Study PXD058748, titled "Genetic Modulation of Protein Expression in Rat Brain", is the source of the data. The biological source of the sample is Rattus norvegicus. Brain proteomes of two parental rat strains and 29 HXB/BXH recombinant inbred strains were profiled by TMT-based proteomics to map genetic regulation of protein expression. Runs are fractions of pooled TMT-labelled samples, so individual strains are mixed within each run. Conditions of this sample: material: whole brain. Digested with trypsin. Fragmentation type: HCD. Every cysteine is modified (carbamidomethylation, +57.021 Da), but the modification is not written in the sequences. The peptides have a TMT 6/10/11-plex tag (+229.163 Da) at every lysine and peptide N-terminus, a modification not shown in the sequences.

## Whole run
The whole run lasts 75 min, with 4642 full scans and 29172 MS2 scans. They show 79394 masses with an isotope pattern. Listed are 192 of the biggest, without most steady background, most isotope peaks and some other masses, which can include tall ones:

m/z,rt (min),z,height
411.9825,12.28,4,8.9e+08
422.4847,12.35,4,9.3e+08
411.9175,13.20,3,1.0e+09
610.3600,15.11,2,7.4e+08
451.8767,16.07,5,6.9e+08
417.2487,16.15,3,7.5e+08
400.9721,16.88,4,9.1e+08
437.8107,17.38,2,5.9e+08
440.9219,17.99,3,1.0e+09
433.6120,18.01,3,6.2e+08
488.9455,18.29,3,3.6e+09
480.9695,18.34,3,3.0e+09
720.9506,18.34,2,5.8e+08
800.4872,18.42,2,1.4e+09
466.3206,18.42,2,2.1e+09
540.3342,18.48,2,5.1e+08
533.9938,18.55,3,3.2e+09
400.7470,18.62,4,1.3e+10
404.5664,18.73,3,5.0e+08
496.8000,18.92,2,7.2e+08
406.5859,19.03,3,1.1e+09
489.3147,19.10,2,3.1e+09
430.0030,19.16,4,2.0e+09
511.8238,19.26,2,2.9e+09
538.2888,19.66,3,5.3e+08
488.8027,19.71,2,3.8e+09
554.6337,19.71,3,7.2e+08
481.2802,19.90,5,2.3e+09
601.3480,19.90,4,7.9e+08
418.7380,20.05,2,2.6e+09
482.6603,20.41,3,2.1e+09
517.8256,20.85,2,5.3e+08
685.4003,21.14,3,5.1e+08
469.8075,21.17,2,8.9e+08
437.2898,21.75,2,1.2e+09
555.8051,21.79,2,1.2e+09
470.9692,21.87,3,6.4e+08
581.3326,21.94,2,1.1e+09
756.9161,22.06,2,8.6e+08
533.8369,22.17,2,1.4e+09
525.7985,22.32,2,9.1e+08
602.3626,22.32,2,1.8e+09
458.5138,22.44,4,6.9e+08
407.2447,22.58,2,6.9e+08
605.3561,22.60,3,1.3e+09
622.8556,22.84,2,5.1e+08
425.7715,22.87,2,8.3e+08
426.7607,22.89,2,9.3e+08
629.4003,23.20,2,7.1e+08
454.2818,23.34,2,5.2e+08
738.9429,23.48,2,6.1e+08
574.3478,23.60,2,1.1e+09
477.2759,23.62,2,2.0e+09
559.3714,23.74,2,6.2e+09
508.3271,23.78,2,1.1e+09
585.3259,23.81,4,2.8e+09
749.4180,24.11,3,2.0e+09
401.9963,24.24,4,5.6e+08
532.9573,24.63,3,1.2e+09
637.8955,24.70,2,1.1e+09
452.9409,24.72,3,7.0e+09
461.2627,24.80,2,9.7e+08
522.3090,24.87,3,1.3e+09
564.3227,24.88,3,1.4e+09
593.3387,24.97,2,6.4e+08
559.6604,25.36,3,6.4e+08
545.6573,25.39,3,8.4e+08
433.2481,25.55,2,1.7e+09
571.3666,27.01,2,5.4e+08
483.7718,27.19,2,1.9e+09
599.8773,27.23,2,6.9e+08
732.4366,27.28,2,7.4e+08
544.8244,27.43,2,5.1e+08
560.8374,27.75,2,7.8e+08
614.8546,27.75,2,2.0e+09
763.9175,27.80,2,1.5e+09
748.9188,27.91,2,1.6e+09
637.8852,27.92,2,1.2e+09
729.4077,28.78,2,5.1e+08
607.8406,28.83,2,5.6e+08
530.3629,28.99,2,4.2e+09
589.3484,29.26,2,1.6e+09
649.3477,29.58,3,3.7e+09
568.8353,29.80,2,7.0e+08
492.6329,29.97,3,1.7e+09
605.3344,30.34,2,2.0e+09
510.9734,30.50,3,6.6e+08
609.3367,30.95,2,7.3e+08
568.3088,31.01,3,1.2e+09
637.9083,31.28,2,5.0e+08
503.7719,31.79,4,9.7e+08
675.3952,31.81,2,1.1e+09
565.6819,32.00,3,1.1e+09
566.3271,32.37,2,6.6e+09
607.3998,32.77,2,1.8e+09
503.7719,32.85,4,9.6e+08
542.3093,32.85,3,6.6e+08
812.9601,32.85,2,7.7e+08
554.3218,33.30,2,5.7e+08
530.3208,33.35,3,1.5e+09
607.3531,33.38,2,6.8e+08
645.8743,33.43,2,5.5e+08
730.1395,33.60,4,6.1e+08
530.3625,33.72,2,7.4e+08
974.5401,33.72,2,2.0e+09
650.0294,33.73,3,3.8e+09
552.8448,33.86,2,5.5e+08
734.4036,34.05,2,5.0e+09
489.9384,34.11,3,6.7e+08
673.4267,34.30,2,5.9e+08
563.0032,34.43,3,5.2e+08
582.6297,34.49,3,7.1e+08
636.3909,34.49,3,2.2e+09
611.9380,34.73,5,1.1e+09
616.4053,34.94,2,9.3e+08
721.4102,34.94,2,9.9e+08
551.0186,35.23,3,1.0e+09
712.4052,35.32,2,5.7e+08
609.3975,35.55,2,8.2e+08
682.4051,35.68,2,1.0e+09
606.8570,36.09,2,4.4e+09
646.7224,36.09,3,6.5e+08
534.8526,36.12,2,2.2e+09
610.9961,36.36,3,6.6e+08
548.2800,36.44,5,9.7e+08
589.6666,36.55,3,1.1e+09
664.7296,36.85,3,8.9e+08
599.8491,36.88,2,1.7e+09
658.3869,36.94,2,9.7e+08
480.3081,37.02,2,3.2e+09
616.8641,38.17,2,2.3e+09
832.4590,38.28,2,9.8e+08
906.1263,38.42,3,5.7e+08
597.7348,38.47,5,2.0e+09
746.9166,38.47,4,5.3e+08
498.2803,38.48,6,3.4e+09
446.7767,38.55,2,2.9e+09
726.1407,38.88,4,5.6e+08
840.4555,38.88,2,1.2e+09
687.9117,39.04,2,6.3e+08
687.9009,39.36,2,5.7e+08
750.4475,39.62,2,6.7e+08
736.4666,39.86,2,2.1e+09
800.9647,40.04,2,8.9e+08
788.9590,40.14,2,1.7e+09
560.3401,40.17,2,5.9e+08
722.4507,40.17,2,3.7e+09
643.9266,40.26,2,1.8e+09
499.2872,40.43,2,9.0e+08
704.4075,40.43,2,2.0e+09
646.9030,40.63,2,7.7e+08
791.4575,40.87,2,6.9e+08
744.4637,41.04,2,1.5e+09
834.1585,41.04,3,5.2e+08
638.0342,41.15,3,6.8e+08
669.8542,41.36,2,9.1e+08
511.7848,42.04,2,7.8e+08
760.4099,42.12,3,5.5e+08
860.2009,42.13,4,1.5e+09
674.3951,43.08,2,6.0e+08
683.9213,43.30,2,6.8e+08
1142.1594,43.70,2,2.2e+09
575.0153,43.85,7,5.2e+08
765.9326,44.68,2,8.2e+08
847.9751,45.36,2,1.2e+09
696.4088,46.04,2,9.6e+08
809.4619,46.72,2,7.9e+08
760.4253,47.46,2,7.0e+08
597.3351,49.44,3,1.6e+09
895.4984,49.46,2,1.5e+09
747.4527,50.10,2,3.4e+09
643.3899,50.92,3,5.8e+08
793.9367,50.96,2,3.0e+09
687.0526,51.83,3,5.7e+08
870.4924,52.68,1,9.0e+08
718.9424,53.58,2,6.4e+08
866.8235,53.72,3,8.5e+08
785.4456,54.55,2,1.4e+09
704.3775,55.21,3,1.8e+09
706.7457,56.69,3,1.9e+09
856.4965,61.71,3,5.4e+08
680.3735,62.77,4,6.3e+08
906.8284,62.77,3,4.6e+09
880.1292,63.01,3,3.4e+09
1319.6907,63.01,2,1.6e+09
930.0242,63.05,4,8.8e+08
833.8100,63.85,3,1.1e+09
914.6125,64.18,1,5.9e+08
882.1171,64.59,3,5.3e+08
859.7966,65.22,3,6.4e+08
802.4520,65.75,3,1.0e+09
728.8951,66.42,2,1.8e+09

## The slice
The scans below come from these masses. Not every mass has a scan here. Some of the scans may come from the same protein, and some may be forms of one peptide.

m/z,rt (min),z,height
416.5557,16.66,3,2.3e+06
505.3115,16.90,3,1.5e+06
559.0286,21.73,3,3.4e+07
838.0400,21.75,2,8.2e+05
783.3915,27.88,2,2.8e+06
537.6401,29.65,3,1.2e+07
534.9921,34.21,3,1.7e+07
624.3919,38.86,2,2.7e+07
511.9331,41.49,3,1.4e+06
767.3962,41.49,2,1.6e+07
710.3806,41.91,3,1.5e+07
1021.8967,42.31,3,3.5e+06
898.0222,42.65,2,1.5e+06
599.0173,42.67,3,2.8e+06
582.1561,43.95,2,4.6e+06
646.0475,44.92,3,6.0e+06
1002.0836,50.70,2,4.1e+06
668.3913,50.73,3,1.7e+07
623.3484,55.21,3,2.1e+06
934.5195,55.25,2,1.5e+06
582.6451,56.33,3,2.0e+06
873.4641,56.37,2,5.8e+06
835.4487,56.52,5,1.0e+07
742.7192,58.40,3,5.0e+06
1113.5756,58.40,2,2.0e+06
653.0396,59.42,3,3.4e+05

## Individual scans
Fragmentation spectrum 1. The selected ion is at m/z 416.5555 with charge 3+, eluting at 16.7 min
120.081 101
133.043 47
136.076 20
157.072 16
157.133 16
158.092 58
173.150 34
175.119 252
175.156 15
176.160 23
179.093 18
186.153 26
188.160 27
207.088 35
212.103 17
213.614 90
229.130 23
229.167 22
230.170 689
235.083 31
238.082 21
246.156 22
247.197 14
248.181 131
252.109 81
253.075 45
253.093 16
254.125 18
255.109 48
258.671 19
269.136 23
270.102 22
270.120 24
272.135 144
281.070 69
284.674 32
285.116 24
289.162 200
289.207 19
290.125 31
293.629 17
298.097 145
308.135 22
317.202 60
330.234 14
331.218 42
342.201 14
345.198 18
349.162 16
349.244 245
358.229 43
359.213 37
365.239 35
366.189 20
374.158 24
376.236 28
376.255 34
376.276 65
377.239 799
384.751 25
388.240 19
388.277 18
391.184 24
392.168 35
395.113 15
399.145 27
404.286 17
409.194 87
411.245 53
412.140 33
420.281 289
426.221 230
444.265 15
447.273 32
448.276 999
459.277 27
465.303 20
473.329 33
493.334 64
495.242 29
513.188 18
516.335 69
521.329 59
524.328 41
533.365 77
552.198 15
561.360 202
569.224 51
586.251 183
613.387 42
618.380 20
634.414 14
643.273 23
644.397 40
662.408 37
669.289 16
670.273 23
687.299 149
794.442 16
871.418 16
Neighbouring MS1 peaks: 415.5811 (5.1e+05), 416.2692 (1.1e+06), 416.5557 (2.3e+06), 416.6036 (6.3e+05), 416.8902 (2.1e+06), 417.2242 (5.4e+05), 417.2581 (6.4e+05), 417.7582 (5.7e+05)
Marked peaks:
imm(F): 120.08
imm(C(cam)): 133.04
y1-NH3: 158.09
y1: 175.12
y3++: 213.61
intact tag: 230.17
internal-HN: 252.11
internal-CH-CO: 270.10
y2-NH3: 272.14
y4-NH3++: 285.12
y2: 289.16
y4++: 293.63
internal-CH: 298.10
a1: 349.24
b1: 377.24
internal-TCH: 399.15
y3-NH3: 409.19
internal-CHN: 412.14
a2: 420.28
y3: 426.22
b2: 448.28
internal-TCHN: 513.19
a3: 533.37
b3: 561.36
y4-NH3: 569.22
y4: 586.25
a4: 634.41
b4-H2O: 644.40
b4: 662.41
y5-H2O: 669.29
y5-NH3: 670.27
y5: 687.30
y7: 871.42
First choice: FAITCHNR [high, 99%]
From: Junction mediating and regulatory protein, p53 cofactor (Jmy, M0R8J3)

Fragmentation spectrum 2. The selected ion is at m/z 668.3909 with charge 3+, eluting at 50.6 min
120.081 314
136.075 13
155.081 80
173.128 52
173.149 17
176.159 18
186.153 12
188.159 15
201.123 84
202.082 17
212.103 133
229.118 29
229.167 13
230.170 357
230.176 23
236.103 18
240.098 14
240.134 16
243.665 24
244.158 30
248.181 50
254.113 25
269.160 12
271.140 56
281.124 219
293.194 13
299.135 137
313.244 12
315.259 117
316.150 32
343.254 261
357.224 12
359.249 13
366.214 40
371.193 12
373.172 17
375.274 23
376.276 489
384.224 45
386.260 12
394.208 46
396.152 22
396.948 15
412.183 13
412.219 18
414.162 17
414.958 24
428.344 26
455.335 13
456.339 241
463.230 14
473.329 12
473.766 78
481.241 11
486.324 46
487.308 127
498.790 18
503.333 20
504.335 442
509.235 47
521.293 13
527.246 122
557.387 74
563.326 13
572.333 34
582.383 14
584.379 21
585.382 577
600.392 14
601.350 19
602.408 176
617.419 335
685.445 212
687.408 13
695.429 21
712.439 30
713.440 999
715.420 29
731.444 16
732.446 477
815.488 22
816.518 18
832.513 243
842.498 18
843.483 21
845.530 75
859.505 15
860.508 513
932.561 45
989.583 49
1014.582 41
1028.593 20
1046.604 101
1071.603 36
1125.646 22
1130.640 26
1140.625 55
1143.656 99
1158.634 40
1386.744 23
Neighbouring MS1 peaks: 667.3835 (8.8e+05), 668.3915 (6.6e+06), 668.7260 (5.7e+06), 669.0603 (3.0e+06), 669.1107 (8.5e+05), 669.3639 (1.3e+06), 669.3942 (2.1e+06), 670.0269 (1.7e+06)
Marked peaks:
imm(F): 120.08
internal-PG: 155.08
internal-SI-CO: 173.13
internal-SI: 201.12
internal-GGS: 202.08
internal-PGG: 212.10
internal-ID: 229.12
intact tag: 230.17
y2-NH3++: 244.16
internal-PGGS: 299.14
a1: 315.26
internal-SID: 316.15
b1: 343.25
y1-NH3: 359.25
internal-LEQ: 371.19
internal-GSID: 373.17
y1: 376.28
internal-PGGSI: 412.22
a2: 428.34
b2: 456.34
y2-H2O: 486.32
y2-NH3: 487.31
y2: 504.34
internal-PGGSID: 527.25
a3: 557.39
y9-H2O++: 563.33
y9++: 572.33
b3: 585.38
y3-NH3: 600.39
y3: 617.42
a4: 685.45
b4-H2O: 695.43
b4: 713.44
y4-NH3: 715.42
y4: 732.45
a5: 832.51
b5-H2O: 842.50
b5-NH3: 843.48
y5: 845.53
b5: 860.51
y6: 932.56
y7: 989.58
b7: 1014.58
y8-H2O: 1028.59
y8: 1046.60
b8: 1071.60
y9-H2O: 1125.65
a9: 1130.64
b9-H2O: 1140.63
y9: 1143.66
b9: 1158.63
b11: 1386.74
First choice: ILEQFPGGSIDLQK [high, 99%]
From: Ethylmalonyl-CoA decarboxylase (Echdc1, Q6AYG5)

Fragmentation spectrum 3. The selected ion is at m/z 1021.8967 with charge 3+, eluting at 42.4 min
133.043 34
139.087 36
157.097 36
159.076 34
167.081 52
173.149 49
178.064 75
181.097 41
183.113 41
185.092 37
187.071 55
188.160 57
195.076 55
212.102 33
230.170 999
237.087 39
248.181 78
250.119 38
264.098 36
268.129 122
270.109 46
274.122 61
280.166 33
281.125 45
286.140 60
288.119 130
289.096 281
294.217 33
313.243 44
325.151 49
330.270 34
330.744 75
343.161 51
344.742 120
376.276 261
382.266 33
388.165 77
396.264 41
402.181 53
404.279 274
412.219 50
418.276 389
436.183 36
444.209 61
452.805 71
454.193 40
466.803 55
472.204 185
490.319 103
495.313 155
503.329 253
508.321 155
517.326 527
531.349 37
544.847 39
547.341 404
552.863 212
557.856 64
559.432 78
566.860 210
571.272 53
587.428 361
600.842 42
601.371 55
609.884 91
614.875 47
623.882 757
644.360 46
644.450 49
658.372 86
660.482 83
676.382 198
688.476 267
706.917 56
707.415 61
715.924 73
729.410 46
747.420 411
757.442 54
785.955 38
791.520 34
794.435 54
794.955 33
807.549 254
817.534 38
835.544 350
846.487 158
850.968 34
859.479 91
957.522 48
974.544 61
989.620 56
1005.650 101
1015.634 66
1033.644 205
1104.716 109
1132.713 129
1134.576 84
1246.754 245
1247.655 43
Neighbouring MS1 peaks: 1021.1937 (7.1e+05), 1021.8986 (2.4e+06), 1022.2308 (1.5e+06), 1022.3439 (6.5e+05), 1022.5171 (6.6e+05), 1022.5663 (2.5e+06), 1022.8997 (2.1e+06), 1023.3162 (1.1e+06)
Marked peaks:
imm(C(cam)): 133.04
internal-PS-CO: 157.10
internal-TG: 159.08
internal-PS-H2O: 167.08
internal-PS: 185.09
internal-GE: 187.07
internal-NP: 212.10
intact tag: 230.17
internal-PST-H2O: 268.13
internal-TGE-H2O: 270.11
internal-IC: 274.12
internal-PST: 286.14
internal-TGE: 288.12
internal-CQ: 289.10
b1++: 294.22
internal-PSTG: 343.16
b2++: 344.74
y1: 376.28
internal-CQV: 388.17
internal-ICQ: 402.18
internal-PTVN: 412.22
b3++: 418.28
b4++: 466.80
internal-PSTGE: 472.20
y2: 490.32
b5-H2O++: 508.32
b5++: 517.33
y3: 547.34
b6-H2O++: 557.86
a1: 559.43
b6++: 566.86
internal-PSTGEV: 571.27
b1: 587.43
b7-H2O++: 614.88
b7++: 623.88
y4-H2O: 658.37
a2: 660.48
y4: 676.38
b2: 688.48
b9-H2O++: 706.92
b9-NH3++: 707.42
b9++: 715.92
y5-H2O: 729.41
y5: 747.42
b10-H2O++: 757.44
b11-H2O++: 785.96
b11++: 794.96
a3: 807.55
b3-H2O: 817.53
b3: 835.54
y6: 846.49
b12-NH3++: 850.97
b12++: 859.48
y7-NH3: 957.52
y7: 974.54
a5: 1005.65
b5-H2O: 1015.63
b5: 1033.64
a6: 1104.72
b6: 1132.71
y8: 1134.58
b7: 1246.75
y9: 1247.66
First choice: KTFPTVNPSTGEVICQVAEGNK [high, 99%]
From: Aldehyde dehydrogenase, mitochondrial (Aldh2, P11884)

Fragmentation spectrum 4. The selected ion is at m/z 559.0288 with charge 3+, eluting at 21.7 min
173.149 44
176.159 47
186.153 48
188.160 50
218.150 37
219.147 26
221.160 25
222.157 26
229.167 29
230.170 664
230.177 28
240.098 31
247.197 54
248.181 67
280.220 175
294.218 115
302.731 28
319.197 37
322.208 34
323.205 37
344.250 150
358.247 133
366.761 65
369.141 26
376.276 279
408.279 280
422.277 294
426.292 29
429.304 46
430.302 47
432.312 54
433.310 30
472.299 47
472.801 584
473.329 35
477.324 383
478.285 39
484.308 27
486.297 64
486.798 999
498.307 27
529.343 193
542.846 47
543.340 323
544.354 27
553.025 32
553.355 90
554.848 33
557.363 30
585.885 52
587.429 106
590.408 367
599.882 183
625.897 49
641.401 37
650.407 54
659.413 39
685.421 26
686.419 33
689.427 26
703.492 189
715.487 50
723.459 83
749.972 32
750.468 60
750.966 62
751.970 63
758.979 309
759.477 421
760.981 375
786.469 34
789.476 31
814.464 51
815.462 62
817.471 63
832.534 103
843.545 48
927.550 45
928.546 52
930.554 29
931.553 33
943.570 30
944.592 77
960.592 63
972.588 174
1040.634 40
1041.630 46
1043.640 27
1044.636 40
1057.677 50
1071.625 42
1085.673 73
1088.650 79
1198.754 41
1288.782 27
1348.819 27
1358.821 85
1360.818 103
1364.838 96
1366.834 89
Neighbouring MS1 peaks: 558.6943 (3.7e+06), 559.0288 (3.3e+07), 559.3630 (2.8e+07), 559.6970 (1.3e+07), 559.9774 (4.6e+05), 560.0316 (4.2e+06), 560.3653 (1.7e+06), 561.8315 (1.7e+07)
Marked peaks:
intact tag: 230.17
b1++: 294.22
b2++: 358.25
y1: 376.28
b3++: 422.28
y2: 477.32
b4-NH3++: 478.29
b4++: 486.80
b5++: 543.34
precursor-H2O+++: 553.03
precursor-NH3+++: 553.36
b1: 587.43
y3: 590.41
b6++: 599.88
b7-H2O++: 641.40
b7++: 650.41
y4: 703.49
b2: 715.49
y5: 832.53
b3: 843.55
y6-NH3: 943.57
a4: 944.59
y6: 960.59
b4: 972.59
a5: 1057.68
y7-NH3: 1071.63
b5: 1085.67
y7: 1088.65
b6: 1198.75
First choice: KQQEILTK [high, 99%]
From: Regulating synaptic membrane exocytosis protein 1 (Rims1, Q9JIR4) (or a close relative)

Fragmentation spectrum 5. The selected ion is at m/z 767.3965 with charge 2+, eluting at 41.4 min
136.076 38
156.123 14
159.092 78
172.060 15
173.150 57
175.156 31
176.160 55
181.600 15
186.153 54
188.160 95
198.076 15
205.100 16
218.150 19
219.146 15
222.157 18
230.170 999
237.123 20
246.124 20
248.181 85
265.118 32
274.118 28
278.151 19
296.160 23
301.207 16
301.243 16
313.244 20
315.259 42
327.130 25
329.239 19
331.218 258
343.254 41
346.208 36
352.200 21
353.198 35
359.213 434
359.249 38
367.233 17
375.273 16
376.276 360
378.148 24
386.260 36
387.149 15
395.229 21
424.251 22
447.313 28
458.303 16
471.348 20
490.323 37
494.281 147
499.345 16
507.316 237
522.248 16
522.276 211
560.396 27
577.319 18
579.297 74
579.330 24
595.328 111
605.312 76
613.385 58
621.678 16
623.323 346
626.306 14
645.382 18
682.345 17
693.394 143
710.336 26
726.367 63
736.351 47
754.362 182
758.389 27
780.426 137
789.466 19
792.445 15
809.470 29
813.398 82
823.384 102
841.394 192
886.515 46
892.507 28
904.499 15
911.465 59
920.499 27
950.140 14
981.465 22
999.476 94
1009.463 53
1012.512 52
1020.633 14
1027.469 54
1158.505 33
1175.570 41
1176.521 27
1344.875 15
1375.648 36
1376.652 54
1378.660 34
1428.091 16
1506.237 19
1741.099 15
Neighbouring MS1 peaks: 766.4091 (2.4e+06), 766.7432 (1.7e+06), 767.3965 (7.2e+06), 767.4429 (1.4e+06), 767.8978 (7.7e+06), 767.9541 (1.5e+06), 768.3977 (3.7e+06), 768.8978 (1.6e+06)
Marked peaks:
imm(Y): 136.08
imm(W): 159.09
intact tag: 230.17
internal-YT-CO: 237.12
internal-SW-CO: 246.12
internal-YT: 265.12
internal-SW: 274.12
a1: 331.22
b1: 359.21
y1-NH3: 359.25
y1: 376.28
a2: 494.28
y2: 507.32
b2: 522.28
a3: 595.33
b3-H2O: 605.31
b3: 623.32
y3: 693.39
a4: 726.37
b4-H2O: 736.35
b4: 754.36
precursor-H2O++: 758.39
y4: 780.43
a5: 813.40
b5-H2O: 823.38
b5: 841.39
y5: 911.47
a6: 999.48
b6-H2O: 1009.46
y6: 1012.51
b6: 1027.47
b7: 1158.51
y7: 1175.57
First choice: EYTMSWMK [high, 99%]
From: NAD-dependent protein deacetylase sirtuin-2 (Sirt2, Q5RJQ4)

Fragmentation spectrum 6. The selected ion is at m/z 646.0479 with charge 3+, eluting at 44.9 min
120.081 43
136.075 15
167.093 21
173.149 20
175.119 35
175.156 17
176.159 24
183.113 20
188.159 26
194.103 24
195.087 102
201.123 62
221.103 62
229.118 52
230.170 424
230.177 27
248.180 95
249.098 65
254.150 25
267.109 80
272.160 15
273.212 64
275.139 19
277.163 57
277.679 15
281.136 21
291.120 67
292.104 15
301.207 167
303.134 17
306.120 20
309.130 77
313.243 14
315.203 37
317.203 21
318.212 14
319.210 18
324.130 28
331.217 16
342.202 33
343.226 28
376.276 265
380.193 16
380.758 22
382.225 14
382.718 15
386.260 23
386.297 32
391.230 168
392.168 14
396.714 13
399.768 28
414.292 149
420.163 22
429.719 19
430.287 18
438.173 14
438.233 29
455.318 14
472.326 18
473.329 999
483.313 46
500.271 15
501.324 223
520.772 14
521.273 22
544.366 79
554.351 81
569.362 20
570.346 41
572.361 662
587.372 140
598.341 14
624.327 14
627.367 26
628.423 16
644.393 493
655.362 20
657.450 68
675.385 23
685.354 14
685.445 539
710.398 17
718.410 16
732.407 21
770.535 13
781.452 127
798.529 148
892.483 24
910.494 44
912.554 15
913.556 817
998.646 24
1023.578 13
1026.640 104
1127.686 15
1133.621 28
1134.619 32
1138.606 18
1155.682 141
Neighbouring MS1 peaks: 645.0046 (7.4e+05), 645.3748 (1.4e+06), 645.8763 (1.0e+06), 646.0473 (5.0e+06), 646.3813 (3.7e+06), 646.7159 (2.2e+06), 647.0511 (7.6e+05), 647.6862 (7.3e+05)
Marked peaks:
internal-HG-CO: 167.09
internal-LS-H2O: 183.11
internal-HG: 195.09
internal-LS: 201.12
internal-LD: 229.12
intact tag: 230.17
internal-EH-H2O: 249.10
internal-LSA-H2O: 254.15
internal-EH: 267.11
internal-LSA: 272.16
a1: 273.21
b1: 301.21
internal-EHG-H2O: 306.12
internal-HGN: 309.13
internal-EHG: 324.13
internal-ILD: 342.20
y1: 376.28
internal-IEH: 380.19
y5-NH3++: 382.72
a2: 386.30
y5++: 391.23
b2: 414.29
internal-EHGN: 438.17
y2-H2O: 455.32
y2: 473.33
b3-H2O: 483.31
b3: 501.32
a4: 544.37
b4-H2O: 554.35
y3-H2O: 569.36
y3-NH3: 570.35
b4: 572.36
y3: 587.37
y4-NH3: 627.37
y4: 644.39
a5: 657.45
b11++: 675.39
b5: 685.45
y11++: 718.41
b12++: 732.41
a6: 770.54
y5: 781.45
b6: 798.53
y6-H2O: 892.48
y6: 910.49
b7: 913.56
a8: 998.65
y7: 1023.58
b8: 1026.64
a9: 1127.69
y8: 1138.61
b9: 1155.68
First choice: ALSAILDIEHGNPK [high, 99%]
From: Platelet-activating factor acetylhydrolase (Pla2g7, A0A8I6GE94)

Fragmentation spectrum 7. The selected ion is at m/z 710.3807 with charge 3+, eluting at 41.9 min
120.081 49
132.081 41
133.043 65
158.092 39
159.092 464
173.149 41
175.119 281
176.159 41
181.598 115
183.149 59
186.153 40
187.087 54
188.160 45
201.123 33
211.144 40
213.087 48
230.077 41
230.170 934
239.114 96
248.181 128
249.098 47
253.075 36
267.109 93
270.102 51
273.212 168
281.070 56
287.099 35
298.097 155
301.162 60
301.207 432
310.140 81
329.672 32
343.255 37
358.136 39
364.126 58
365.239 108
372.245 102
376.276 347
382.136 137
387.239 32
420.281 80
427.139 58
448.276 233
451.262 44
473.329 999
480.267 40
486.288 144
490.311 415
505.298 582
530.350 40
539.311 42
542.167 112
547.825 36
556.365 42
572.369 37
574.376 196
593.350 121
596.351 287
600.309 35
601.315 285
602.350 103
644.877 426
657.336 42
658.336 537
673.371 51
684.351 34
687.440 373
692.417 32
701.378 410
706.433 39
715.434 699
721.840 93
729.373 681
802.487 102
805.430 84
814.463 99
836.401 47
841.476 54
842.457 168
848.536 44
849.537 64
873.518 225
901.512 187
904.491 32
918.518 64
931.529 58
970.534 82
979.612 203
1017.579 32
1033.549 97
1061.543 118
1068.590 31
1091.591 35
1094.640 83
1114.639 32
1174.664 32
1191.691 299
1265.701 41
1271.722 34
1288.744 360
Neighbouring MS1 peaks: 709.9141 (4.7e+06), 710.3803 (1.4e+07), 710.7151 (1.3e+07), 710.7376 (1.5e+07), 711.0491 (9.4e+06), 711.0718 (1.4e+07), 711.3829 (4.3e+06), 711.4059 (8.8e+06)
Marked peaks:
imm(F): 120.08
imm(C(cam)): 133.04
imm(W): 159.09
intact tag: 230.17
a1: 273.21
b1: 301.21
internal-HED-H2O: 364.13
y1: 376.28
internal-HED: 382.14
a2: 420.28
internal-CHE: 427.14
b2: 448.28
y2: 473.33
b3: 505.30
internal-CHED: 542.17
y3-H2O: 556.37
y3: 574.38
b4: 602.35
a5: 687.44
b5: 715.43
b10++: 721.84
y5: 802.49
a6: 873.52
b6: 901.51
y6: 931.53
a7: 1033.55
b7: 1061.54
y7: 1068.59
First choice: AFGPLWCHEDITPK [high, 99%]
From: FRY microtubule binding protein (Fry, A0A096MKB4)

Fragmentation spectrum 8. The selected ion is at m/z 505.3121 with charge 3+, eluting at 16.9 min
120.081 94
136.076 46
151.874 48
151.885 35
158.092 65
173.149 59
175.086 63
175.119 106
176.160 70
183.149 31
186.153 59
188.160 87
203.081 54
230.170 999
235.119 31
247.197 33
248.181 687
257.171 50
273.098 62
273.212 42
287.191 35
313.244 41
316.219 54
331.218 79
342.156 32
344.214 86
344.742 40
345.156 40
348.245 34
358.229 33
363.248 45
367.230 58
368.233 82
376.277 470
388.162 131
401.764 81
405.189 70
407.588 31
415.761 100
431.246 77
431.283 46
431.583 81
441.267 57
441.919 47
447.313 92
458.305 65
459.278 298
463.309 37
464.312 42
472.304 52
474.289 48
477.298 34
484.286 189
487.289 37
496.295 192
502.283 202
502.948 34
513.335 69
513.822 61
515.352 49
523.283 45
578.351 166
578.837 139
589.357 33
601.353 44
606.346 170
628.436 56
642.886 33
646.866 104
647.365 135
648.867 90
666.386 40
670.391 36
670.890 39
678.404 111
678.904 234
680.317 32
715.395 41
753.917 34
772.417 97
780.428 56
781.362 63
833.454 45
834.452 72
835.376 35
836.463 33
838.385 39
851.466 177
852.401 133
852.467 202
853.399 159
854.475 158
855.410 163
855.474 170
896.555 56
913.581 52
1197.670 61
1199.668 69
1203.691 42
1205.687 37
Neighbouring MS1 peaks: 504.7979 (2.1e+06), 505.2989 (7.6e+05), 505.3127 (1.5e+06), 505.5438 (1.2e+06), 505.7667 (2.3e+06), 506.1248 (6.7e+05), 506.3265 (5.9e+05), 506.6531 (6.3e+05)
Marked peaks:
intact tag: 230.17
b1: 287.19
a2: 316.22
b2: 344.21
y4-NH3++: 363.25
y1: 376.28
b3: 431.25
a4: 474.29
b4: 502.28
y2-NH3: 515.35
b5: 601.35
y3-NH3: 628.44
b7: 715.40
b8: 772.42
b9-H2O: 851.47
y7-NH3: 896.56
y7: 913.58
First choice: GGSAVGGGPLRK [high, 99%]
From: Synaptotagmin III, isoform CRA_a (Syt3, A6JAN7)

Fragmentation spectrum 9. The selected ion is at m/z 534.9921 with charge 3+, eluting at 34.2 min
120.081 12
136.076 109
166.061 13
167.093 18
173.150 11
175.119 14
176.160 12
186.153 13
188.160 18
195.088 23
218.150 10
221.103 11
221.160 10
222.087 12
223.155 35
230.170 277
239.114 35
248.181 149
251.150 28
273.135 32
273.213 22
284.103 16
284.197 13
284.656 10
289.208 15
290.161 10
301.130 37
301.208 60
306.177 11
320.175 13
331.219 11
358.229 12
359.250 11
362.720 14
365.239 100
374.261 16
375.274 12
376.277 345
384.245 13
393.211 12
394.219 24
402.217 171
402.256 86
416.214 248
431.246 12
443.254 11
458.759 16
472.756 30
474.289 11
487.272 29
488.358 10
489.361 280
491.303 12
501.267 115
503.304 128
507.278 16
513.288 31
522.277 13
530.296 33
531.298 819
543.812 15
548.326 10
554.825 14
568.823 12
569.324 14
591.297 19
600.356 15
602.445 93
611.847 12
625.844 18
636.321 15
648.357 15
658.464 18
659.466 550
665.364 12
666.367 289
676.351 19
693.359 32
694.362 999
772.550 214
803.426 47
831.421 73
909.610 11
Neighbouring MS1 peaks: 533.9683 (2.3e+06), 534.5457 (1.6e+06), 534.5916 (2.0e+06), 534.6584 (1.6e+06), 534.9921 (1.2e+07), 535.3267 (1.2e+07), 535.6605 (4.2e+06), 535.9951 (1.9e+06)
Marked peaks:
imm(Y): 136.08
internal-HL-CO: 223.16
intact tag: 230.17
internal-HL: 251.15
internal-YH-CO: 273.14
a1: 273.21
internal-LGL: 284.20
internal-YH: 301.13
b1: 301.21
y7+++: 358.23
y1-NH3: 359.25
a2: 374.26
y1: 376.28
b2-H2O: 384.25
b2: 402.26
b5++: 416.21
b6++: 472.76
y2: 489.36
b7++: 501.27
a3: 503.30
b3-H2O: 513.29
b3: 531.30
y3: 602.45
y4: 659.47
a4: 666.37
b4-H2O: 676.35
b4: 694.36
y5: 772.55
a5: 803.43
b5: 831.42
y6: 909.61
First choice: ATEYHLGLLK [high, 99%]
From: Developmentally-regulated GTP-binding protein 2 (Drg2, A6HF46)

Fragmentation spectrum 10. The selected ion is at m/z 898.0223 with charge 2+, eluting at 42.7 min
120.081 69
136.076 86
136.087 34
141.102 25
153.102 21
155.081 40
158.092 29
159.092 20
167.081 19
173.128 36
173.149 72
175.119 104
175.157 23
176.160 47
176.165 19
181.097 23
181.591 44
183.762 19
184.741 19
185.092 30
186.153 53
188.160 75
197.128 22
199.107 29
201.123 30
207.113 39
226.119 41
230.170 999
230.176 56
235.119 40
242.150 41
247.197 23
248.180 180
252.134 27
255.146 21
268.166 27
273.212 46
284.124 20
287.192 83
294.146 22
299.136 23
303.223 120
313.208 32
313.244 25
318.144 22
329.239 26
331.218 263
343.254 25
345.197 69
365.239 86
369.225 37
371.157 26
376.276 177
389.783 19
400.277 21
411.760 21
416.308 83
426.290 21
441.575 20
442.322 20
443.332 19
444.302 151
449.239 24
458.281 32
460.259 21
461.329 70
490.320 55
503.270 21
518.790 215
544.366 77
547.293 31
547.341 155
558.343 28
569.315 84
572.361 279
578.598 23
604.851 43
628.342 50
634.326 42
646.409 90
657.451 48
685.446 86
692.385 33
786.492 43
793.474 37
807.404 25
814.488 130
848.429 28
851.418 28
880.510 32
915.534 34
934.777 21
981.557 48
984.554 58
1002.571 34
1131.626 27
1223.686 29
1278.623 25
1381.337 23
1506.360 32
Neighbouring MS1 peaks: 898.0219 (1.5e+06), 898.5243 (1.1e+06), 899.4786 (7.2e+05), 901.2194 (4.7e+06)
Marked peaks:
imm(F): 120.08
intact tag: 230.17
a1: 303.22
b1: 331.22
y1: 376.28
a2: 416.31
b2-H2O: 426.29
b2: 444.30
y2: 490.32
a3: 544.37
y8-NH3++: 547.29
y3: 547.34
b3: 572.36
y4: 646.41
a4: 657.45
b4: 685.45
a5: 786.49
y5: 793.47
b5: 814.49
y6: 880.51
b6: 915.53
y7: 981.56
b7-H2O: 984.55
b7: 1002.57
b8-H2O: 1131.63
y9: 1223.69
First choice: TLQLETSFVGNK [high, 99%]
From: RPTOR independent companion of MTOR, complex 2 (Rictor, A0A8I5ZNG4)

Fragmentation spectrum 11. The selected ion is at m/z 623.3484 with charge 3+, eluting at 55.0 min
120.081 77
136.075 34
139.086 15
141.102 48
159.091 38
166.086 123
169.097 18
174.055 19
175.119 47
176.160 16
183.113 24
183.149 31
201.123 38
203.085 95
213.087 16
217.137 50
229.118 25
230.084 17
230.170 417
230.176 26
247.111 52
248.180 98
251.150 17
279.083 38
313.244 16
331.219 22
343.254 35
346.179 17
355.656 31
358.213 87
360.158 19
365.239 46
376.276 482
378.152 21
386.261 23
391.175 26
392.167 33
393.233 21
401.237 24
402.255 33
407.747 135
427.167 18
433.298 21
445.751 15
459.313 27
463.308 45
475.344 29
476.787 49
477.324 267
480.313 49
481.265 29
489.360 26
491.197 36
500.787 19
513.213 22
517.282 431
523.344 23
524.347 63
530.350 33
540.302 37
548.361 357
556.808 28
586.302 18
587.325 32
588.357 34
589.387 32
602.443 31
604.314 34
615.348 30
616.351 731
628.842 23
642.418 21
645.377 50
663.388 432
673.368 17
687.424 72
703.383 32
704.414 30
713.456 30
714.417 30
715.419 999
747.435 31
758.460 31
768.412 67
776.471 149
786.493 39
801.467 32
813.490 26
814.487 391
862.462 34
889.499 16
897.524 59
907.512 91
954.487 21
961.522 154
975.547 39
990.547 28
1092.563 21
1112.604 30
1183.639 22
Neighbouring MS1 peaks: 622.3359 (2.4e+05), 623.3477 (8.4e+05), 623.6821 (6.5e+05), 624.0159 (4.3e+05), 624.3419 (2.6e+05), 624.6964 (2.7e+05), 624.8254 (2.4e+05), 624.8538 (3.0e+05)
Marked peaks:
internal-LD-CO: 201.12
internal-LD: 229.12
intact tag: 230.17
internal-VM(ox): 247.11
internal-M(ox)M: 279.08
b1: 331.22
internal-VVM(ox): 346.18
internal-MLD: 360.16
y1: 376.28
internal-VM(ox)M: 378.15
internal-M(ox)ML: 392.17
b2: 402.26
y6-NH3++: 445.75
y2-H2O: 459.31
y2: 477.32
b3: 517.28
y3-H2O: 530.35
y3: 548.36
a4: 588.36
b4: 616.35
y4-H2O: 645.38
y4: 663.39
a5: 687.42
b5: 715.42
y5-H2O: 758.46
y5: 776.47
a6: 786.49
b6: 814.49
y6-H2O: 889.50
b7-CH4SO: 897.52
y6: 907.51
b7: 961.52
y7-CH4SO: 990.55
b8: 1092.56
First choice: TADVVVM(ox)MLDATK [high, 99%]
From: Developmentally-regulated GTP-binding protein 2 (Drg2, A6HF46)

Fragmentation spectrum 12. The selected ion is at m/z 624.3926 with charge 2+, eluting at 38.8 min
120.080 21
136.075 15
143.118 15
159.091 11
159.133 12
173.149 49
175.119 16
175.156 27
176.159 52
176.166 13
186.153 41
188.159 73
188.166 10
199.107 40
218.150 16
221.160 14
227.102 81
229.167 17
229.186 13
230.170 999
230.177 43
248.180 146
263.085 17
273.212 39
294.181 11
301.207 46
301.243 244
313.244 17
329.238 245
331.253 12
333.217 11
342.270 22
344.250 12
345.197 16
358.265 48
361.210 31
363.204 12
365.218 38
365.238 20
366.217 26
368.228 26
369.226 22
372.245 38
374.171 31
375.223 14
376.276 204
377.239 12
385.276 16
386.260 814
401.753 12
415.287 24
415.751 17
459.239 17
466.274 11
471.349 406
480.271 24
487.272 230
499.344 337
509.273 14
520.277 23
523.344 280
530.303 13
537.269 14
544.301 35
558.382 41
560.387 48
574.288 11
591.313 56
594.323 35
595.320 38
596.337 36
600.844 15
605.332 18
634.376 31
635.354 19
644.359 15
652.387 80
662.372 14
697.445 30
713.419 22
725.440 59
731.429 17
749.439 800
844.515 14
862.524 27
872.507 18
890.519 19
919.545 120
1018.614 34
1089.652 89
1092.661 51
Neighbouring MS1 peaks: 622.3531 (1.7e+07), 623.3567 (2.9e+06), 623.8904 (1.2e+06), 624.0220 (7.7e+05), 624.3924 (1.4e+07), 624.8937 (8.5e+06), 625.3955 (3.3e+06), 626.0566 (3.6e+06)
Marked peaks:
imm(F): 120.08
internal-PE-CO: 199.11
internal-PE: 227.10
intact tag: 230.17
a1: 301.24
b1: 329.24
a2: 358.27
y4-H2O++: 366.22
internal-PEF: 374.17
y4++: 375.22
y1: 376.28
b2: 386.26
a3: 471.35
b3: 499.34
y2: 523.34
y3-H2O: 634.38
y3-NH3: 635.35
y3: 652.39
a5: 697.45
b5: 725.44
y4-H2O: 731.43
y4: 749.44
y5-H2O: 844.52
y5: 862.52
b6: 872.51
y6: 919.55
First choice: VGIPEFK [high, 99%]
From: Carboxypeptidase M (Cpm, A6IGT0)

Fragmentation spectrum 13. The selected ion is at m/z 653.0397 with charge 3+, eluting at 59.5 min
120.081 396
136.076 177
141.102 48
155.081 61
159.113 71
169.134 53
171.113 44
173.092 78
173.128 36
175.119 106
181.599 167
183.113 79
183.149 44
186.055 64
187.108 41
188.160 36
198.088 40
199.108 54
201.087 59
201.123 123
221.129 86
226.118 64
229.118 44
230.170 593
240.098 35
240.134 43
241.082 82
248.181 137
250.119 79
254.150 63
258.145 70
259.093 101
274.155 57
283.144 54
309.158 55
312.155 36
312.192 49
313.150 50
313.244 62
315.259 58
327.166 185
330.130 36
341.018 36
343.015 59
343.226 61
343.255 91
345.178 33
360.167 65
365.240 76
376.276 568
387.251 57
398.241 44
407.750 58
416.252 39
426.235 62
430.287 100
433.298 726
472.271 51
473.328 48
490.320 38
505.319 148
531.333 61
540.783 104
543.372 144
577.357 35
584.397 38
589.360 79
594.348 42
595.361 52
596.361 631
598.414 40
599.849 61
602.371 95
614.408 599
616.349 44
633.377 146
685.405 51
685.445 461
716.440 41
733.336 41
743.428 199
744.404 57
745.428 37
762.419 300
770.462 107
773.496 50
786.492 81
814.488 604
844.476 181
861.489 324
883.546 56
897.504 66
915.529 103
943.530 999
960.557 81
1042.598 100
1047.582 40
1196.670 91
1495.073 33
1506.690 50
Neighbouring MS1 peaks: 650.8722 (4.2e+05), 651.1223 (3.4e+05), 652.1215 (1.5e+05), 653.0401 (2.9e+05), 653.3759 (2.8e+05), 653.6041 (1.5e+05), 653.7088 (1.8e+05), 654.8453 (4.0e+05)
Marked peaks:
imm(F): 120.08
imm(Y): 136.08
internal-AT-H2O: 155.08
internal-VA: 171.11
internal-AT: 173.09
internal-SL-CO: 173.13
internal-SL-H2O: 183.11
internal-AE: 201.09
internal-SL: 201.12
internal-EV: 229.12
intact tag: 230.17
internal-EE-H2O: 241.08
internal-EE: 259.09
a1: 315.26
internal-AEE: 330.13
b1: 343.26
y1: 376.28
b2: 430.29
y2: 433.30
b3: 543.37
y3: 596.36
b4: 614.41
b5: 685.45
y4: 743.43
a6: 786.49
b6: 814.49
y5: 844.48
y6-H2O: 897.50
a7: 915.53
b7: 943.53
b8: 1042.60
b10-H2O: 1196.67
First choice: LSLAAEEVATFYGK [high, 99%]
From: DNA topoisomerase I, mitochondrial (Top1mt, Q6IM78)

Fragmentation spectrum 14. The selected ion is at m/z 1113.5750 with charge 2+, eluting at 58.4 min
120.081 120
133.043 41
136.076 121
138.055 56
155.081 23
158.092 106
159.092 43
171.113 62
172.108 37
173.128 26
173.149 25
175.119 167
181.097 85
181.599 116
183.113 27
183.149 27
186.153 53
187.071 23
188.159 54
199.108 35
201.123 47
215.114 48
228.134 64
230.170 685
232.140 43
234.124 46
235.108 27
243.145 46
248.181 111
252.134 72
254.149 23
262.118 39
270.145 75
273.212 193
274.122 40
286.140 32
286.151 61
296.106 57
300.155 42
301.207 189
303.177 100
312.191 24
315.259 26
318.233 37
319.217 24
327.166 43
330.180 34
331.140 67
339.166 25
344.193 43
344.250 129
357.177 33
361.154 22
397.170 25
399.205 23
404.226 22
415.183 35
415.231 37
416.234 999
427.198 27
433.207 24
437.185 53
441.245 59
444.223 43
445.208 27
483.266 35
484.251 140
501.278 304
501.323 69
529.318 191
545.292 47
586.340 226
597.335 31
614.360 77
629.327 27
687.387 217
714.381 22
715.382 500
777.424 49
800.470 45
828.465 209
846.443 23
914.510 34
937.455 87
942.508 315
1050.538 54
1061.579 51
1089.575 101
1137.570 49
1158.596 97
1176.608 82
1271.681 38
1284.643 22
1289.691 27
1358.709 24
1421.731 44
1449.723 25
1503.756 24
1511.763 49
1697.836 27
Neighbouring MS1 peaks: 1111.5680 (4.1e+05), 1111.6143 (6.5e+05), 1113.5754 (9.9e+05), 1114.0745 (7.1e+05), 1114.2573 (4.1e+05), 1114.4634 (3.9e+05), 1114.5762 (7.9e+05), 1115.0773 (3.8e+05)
Marked peaks:
imm(F): 120.08
imm(C(cam)): 133.04
imm(Y): 136.08
y1-NH3: 158.09
internal-LG: 171.11
internal-SL-CO: 173.13
y1: 175.12
internal-PT-H2O: 181.10
internal-SL-H2O: 183.11
internal-GE: 187.07
internal-PT: 199.11
internal-SL: 201.12
y2-NH3: 215.11
internal-LN: 228.13
intact tag: 230.17
y2: 232.14
internal-NF-CO: 234.12
internal-FS: 235.11
internal-PTA-H2O: 252.13
internal-NF: 262.12
internal-PTA: 270.15
a1: 273.21
internal-LC: 274.12
internal-DLG: 286.14
y3-NH3: 286.15
internal-LGE: 300.16
b1: 301.21
y3: 303.18
internal-LPT: 312.19
internal-PTAG: 327.17
internal-ELN-H2O: 339.17
internal-ELN: 357.18
internal-SLC: 361.15
y4: 404.23
internal-DLGE: 415.18
b2: 416.23
internal-LCY: 437.19
y5-H2O: 483.27
y5-NH3: 484.25
y5: 501.28
a3: 501.32
b3: 529.32
b4: 586.34
y6-NH3: 597.34
y6: 614.36
a5: 687.39
b5: 715.38
y7: 777.42
a6: 800.47
b6: 828.47
a7: 914.51
y8: 937.46
b7: 942.51
y9: 1050.54
a8: 1061.58
b8: 1089.58
y10: 1137.57
b9-H2O: 1158.60
b9: 1176.61
b10-H2O: 1271.68
y11: 1284.64
b10: 1289.69
a11: 1421.73
b11: 1449.72
y13: 1511.76
y15: 1697.84
First choice: ADLGELNFSLCYLPTAGR [high, 99%]
From: Synaptotagmin III, isoform CRA_a (Syt3, A6JAN7)

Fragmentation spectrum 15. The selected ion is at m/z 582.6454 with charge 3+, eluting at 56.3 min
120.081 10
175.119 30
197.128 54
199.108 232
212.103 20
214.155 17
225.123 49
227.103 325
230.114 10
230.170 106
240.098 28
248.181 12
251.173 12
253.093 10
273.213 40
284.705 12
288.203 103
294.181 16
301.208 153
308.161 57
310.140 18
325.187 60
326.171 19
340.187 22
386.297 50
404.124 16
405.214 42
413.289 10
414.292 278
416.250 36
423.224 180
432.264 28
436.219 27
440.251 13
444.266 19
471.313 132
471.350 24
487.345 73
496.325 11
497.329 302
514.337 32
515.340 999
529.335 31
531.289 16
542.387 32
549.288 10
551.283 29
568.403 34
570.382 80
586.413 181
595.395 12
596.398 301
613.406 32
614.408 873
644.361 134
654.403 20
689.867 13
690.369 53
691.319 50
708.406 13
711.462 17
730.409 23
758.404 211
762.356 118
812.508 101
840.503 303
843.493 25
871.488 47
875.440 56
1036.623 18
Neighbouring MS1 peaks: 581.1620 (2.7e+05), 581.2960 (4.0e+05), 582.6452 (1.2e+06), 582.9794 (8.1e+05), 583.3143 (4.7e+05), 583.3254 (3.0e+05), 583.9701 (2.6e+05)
Marked peaks:
y1: 175.12
intact tag: 230.17
y2: 288.20
b1: 416.25
b2: 529.34
y4: 531.29
b3: 644.36
y5: 691.32
a4: 730.41
b4: 758.40
y6: 762.36
a5: 843.49
b5: 871.49
y7: 875.44
First choice: WLDNILACQDLR [fairly high, 90%]
From: FRY microtubule binding protein (Fry, A0A096MKB4)

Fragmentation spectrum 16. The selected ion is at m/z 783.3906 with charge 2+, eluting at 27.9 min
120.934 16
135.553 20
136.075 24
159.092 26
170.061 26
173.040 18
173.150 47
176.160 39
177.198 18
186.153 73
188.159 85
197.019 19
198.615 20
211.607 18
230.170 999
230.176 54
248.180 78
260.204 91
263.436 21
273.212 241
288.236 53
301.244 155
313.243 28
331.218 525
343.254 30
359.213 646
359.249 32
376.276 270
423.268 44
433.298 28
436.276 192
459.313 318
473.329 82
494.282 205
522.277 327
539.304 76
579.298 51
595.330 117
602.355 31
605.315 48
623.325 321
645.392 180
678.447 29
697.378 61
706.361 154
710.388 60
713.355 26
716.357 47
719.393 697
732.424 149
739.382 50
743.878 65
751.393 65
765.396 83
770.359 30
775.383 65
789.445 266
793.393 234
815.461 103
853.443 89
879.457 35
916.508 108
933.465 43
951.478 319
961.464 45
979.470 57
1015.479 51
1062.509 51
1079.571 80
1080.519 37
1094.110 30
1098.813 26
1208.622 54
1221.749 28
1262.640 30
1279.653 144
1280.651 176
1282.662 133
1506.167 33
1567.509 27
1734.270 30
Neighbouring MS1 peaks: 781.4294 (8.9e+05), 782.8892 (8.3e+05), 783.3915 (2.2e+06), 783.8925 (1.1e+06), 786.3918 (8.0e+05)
Compared with scan 5, the neutral mass is about 31.99 Da heavier. Recurring here: scan 5's b1, b2, b3 and y1.
Marked peaks:
imm(Y): 136.08
imm(W): 159.09
intact tag: 230.17
a1: 331.22
b1: 359.21
y1-NH3: 359.25
y1: 376.28
y2-CH4SO: 459.31
a2: 494.28
b2: 522.28
a3: 595.33
b3-H2O: 605.32
b3: 623.33
y3-CH4SO: 645.39
b4-CH4SO: 706.36
y4-CH4SO: 732.42
precursor-CH4SO++: 751.39
b4: 770.36
b5-CH4SO: 793.39
y5-CH4SO: 879.46
b6-CH4SO: 979.47
First choice: EYTM(ox)SWM(ox)K [fairly high, 95%]
From: NAD-dependent protein deacetylase sirtuin-2 (Sirt2, Q5RJQ4)

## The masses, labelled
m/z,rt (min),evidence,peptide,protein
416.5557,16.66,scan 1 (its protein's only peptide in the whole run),FAITCHNR,Jmy (rests on one peptide)
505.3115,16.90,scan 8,GGSAVGGGPLRK,Syt3
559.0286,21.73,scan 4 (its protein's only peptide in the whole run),KQQEILTK,Rims1 (or a close relative) (rests on one peptide)
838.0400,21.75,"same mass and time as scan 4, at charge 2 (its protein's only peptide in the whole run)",KQQEILTK,Rims1 (or a close relative) (rests on one peptide)
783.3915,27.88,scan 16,EYTM(ox)SWM(ox)K,Sirt2
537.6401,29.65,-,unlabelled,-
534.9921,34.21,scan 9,ATEYHLGLLK,Drg2
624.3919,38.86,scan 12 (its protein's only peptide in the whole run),VGIPEFK,Cpm (rests on one peptide)
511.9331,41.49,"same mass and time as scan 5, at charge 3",EYTMSWMK,Sirt2
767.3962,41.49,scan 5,EYTMSWMK,Sirt2
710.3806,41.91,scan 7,AFGPLWCHEDITPK,Fry
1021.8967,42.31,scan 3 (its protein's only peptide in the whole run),KTFPTVNPSTGEVICQVAEGNK,Aldh2 (rests on one peptide)
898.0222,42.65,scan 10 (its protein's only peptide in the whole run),TLQLETSFVGNK,Rictor (rests on one peptide)
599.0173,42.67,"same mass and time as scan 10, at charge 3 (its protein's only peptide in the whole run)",TLQLETSFVGNK,Rictor (rests on one peptide)
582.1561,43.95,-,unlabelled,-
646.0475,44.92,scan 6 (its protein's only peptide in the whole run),ALSAILDIEHGNPK,Pla2g7 (rests on one peptide)
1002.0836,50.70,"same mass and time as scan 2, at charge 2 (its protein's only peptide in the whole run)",ILEQFPGGSIDLQK,Echdc1 (rests on one peptide)
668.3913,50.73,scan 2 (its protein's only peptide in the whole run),ILEQFPGGSIDLQK,Echdc1 (rests on one peptide)
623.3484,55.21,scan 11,TADVVVM(ox)MLDATK,Drg2
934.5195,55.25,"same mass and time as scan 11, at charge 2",TADVVVM(ox)MLDATK,Drg2
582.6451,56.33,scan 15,WLDNILACQDLR,Fry
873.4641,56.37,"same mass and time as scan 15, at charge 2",WLDNILACQDLR,Fry
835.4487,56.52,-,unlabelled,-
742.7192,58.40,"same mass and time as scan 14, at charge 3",ADLGELNFSLCYLPTAGR,Syt3
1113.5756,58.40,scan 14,ADLGELNFSLCYLPTAGR,Syt3
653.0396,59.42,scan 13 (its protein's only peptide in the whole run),LSLAAEEVATFYGK,Top1mt (rests on one peptide)

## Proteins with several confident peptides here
- Scans 7 and 15: 2 peptides of FRY microtubule binding protein (Fry, A0A096MKB4). These scans cover residues 1230-1241 and 1847-1860 of its 3056 residues.
- Scans 8 and 14: 2 peptides of Synaptotagmin III, isoform CRA_a (Syt3, A6JAN7). These scans cover residues 88-99 and 428-445 of its 588 residues.
- Scans 9 and 11: 2 peptides of Developmentally-regulated GTP-binding protein 2 (Drg2, A6HF46). These scans cover residues 22-31 and 139-151 of its 364 residues.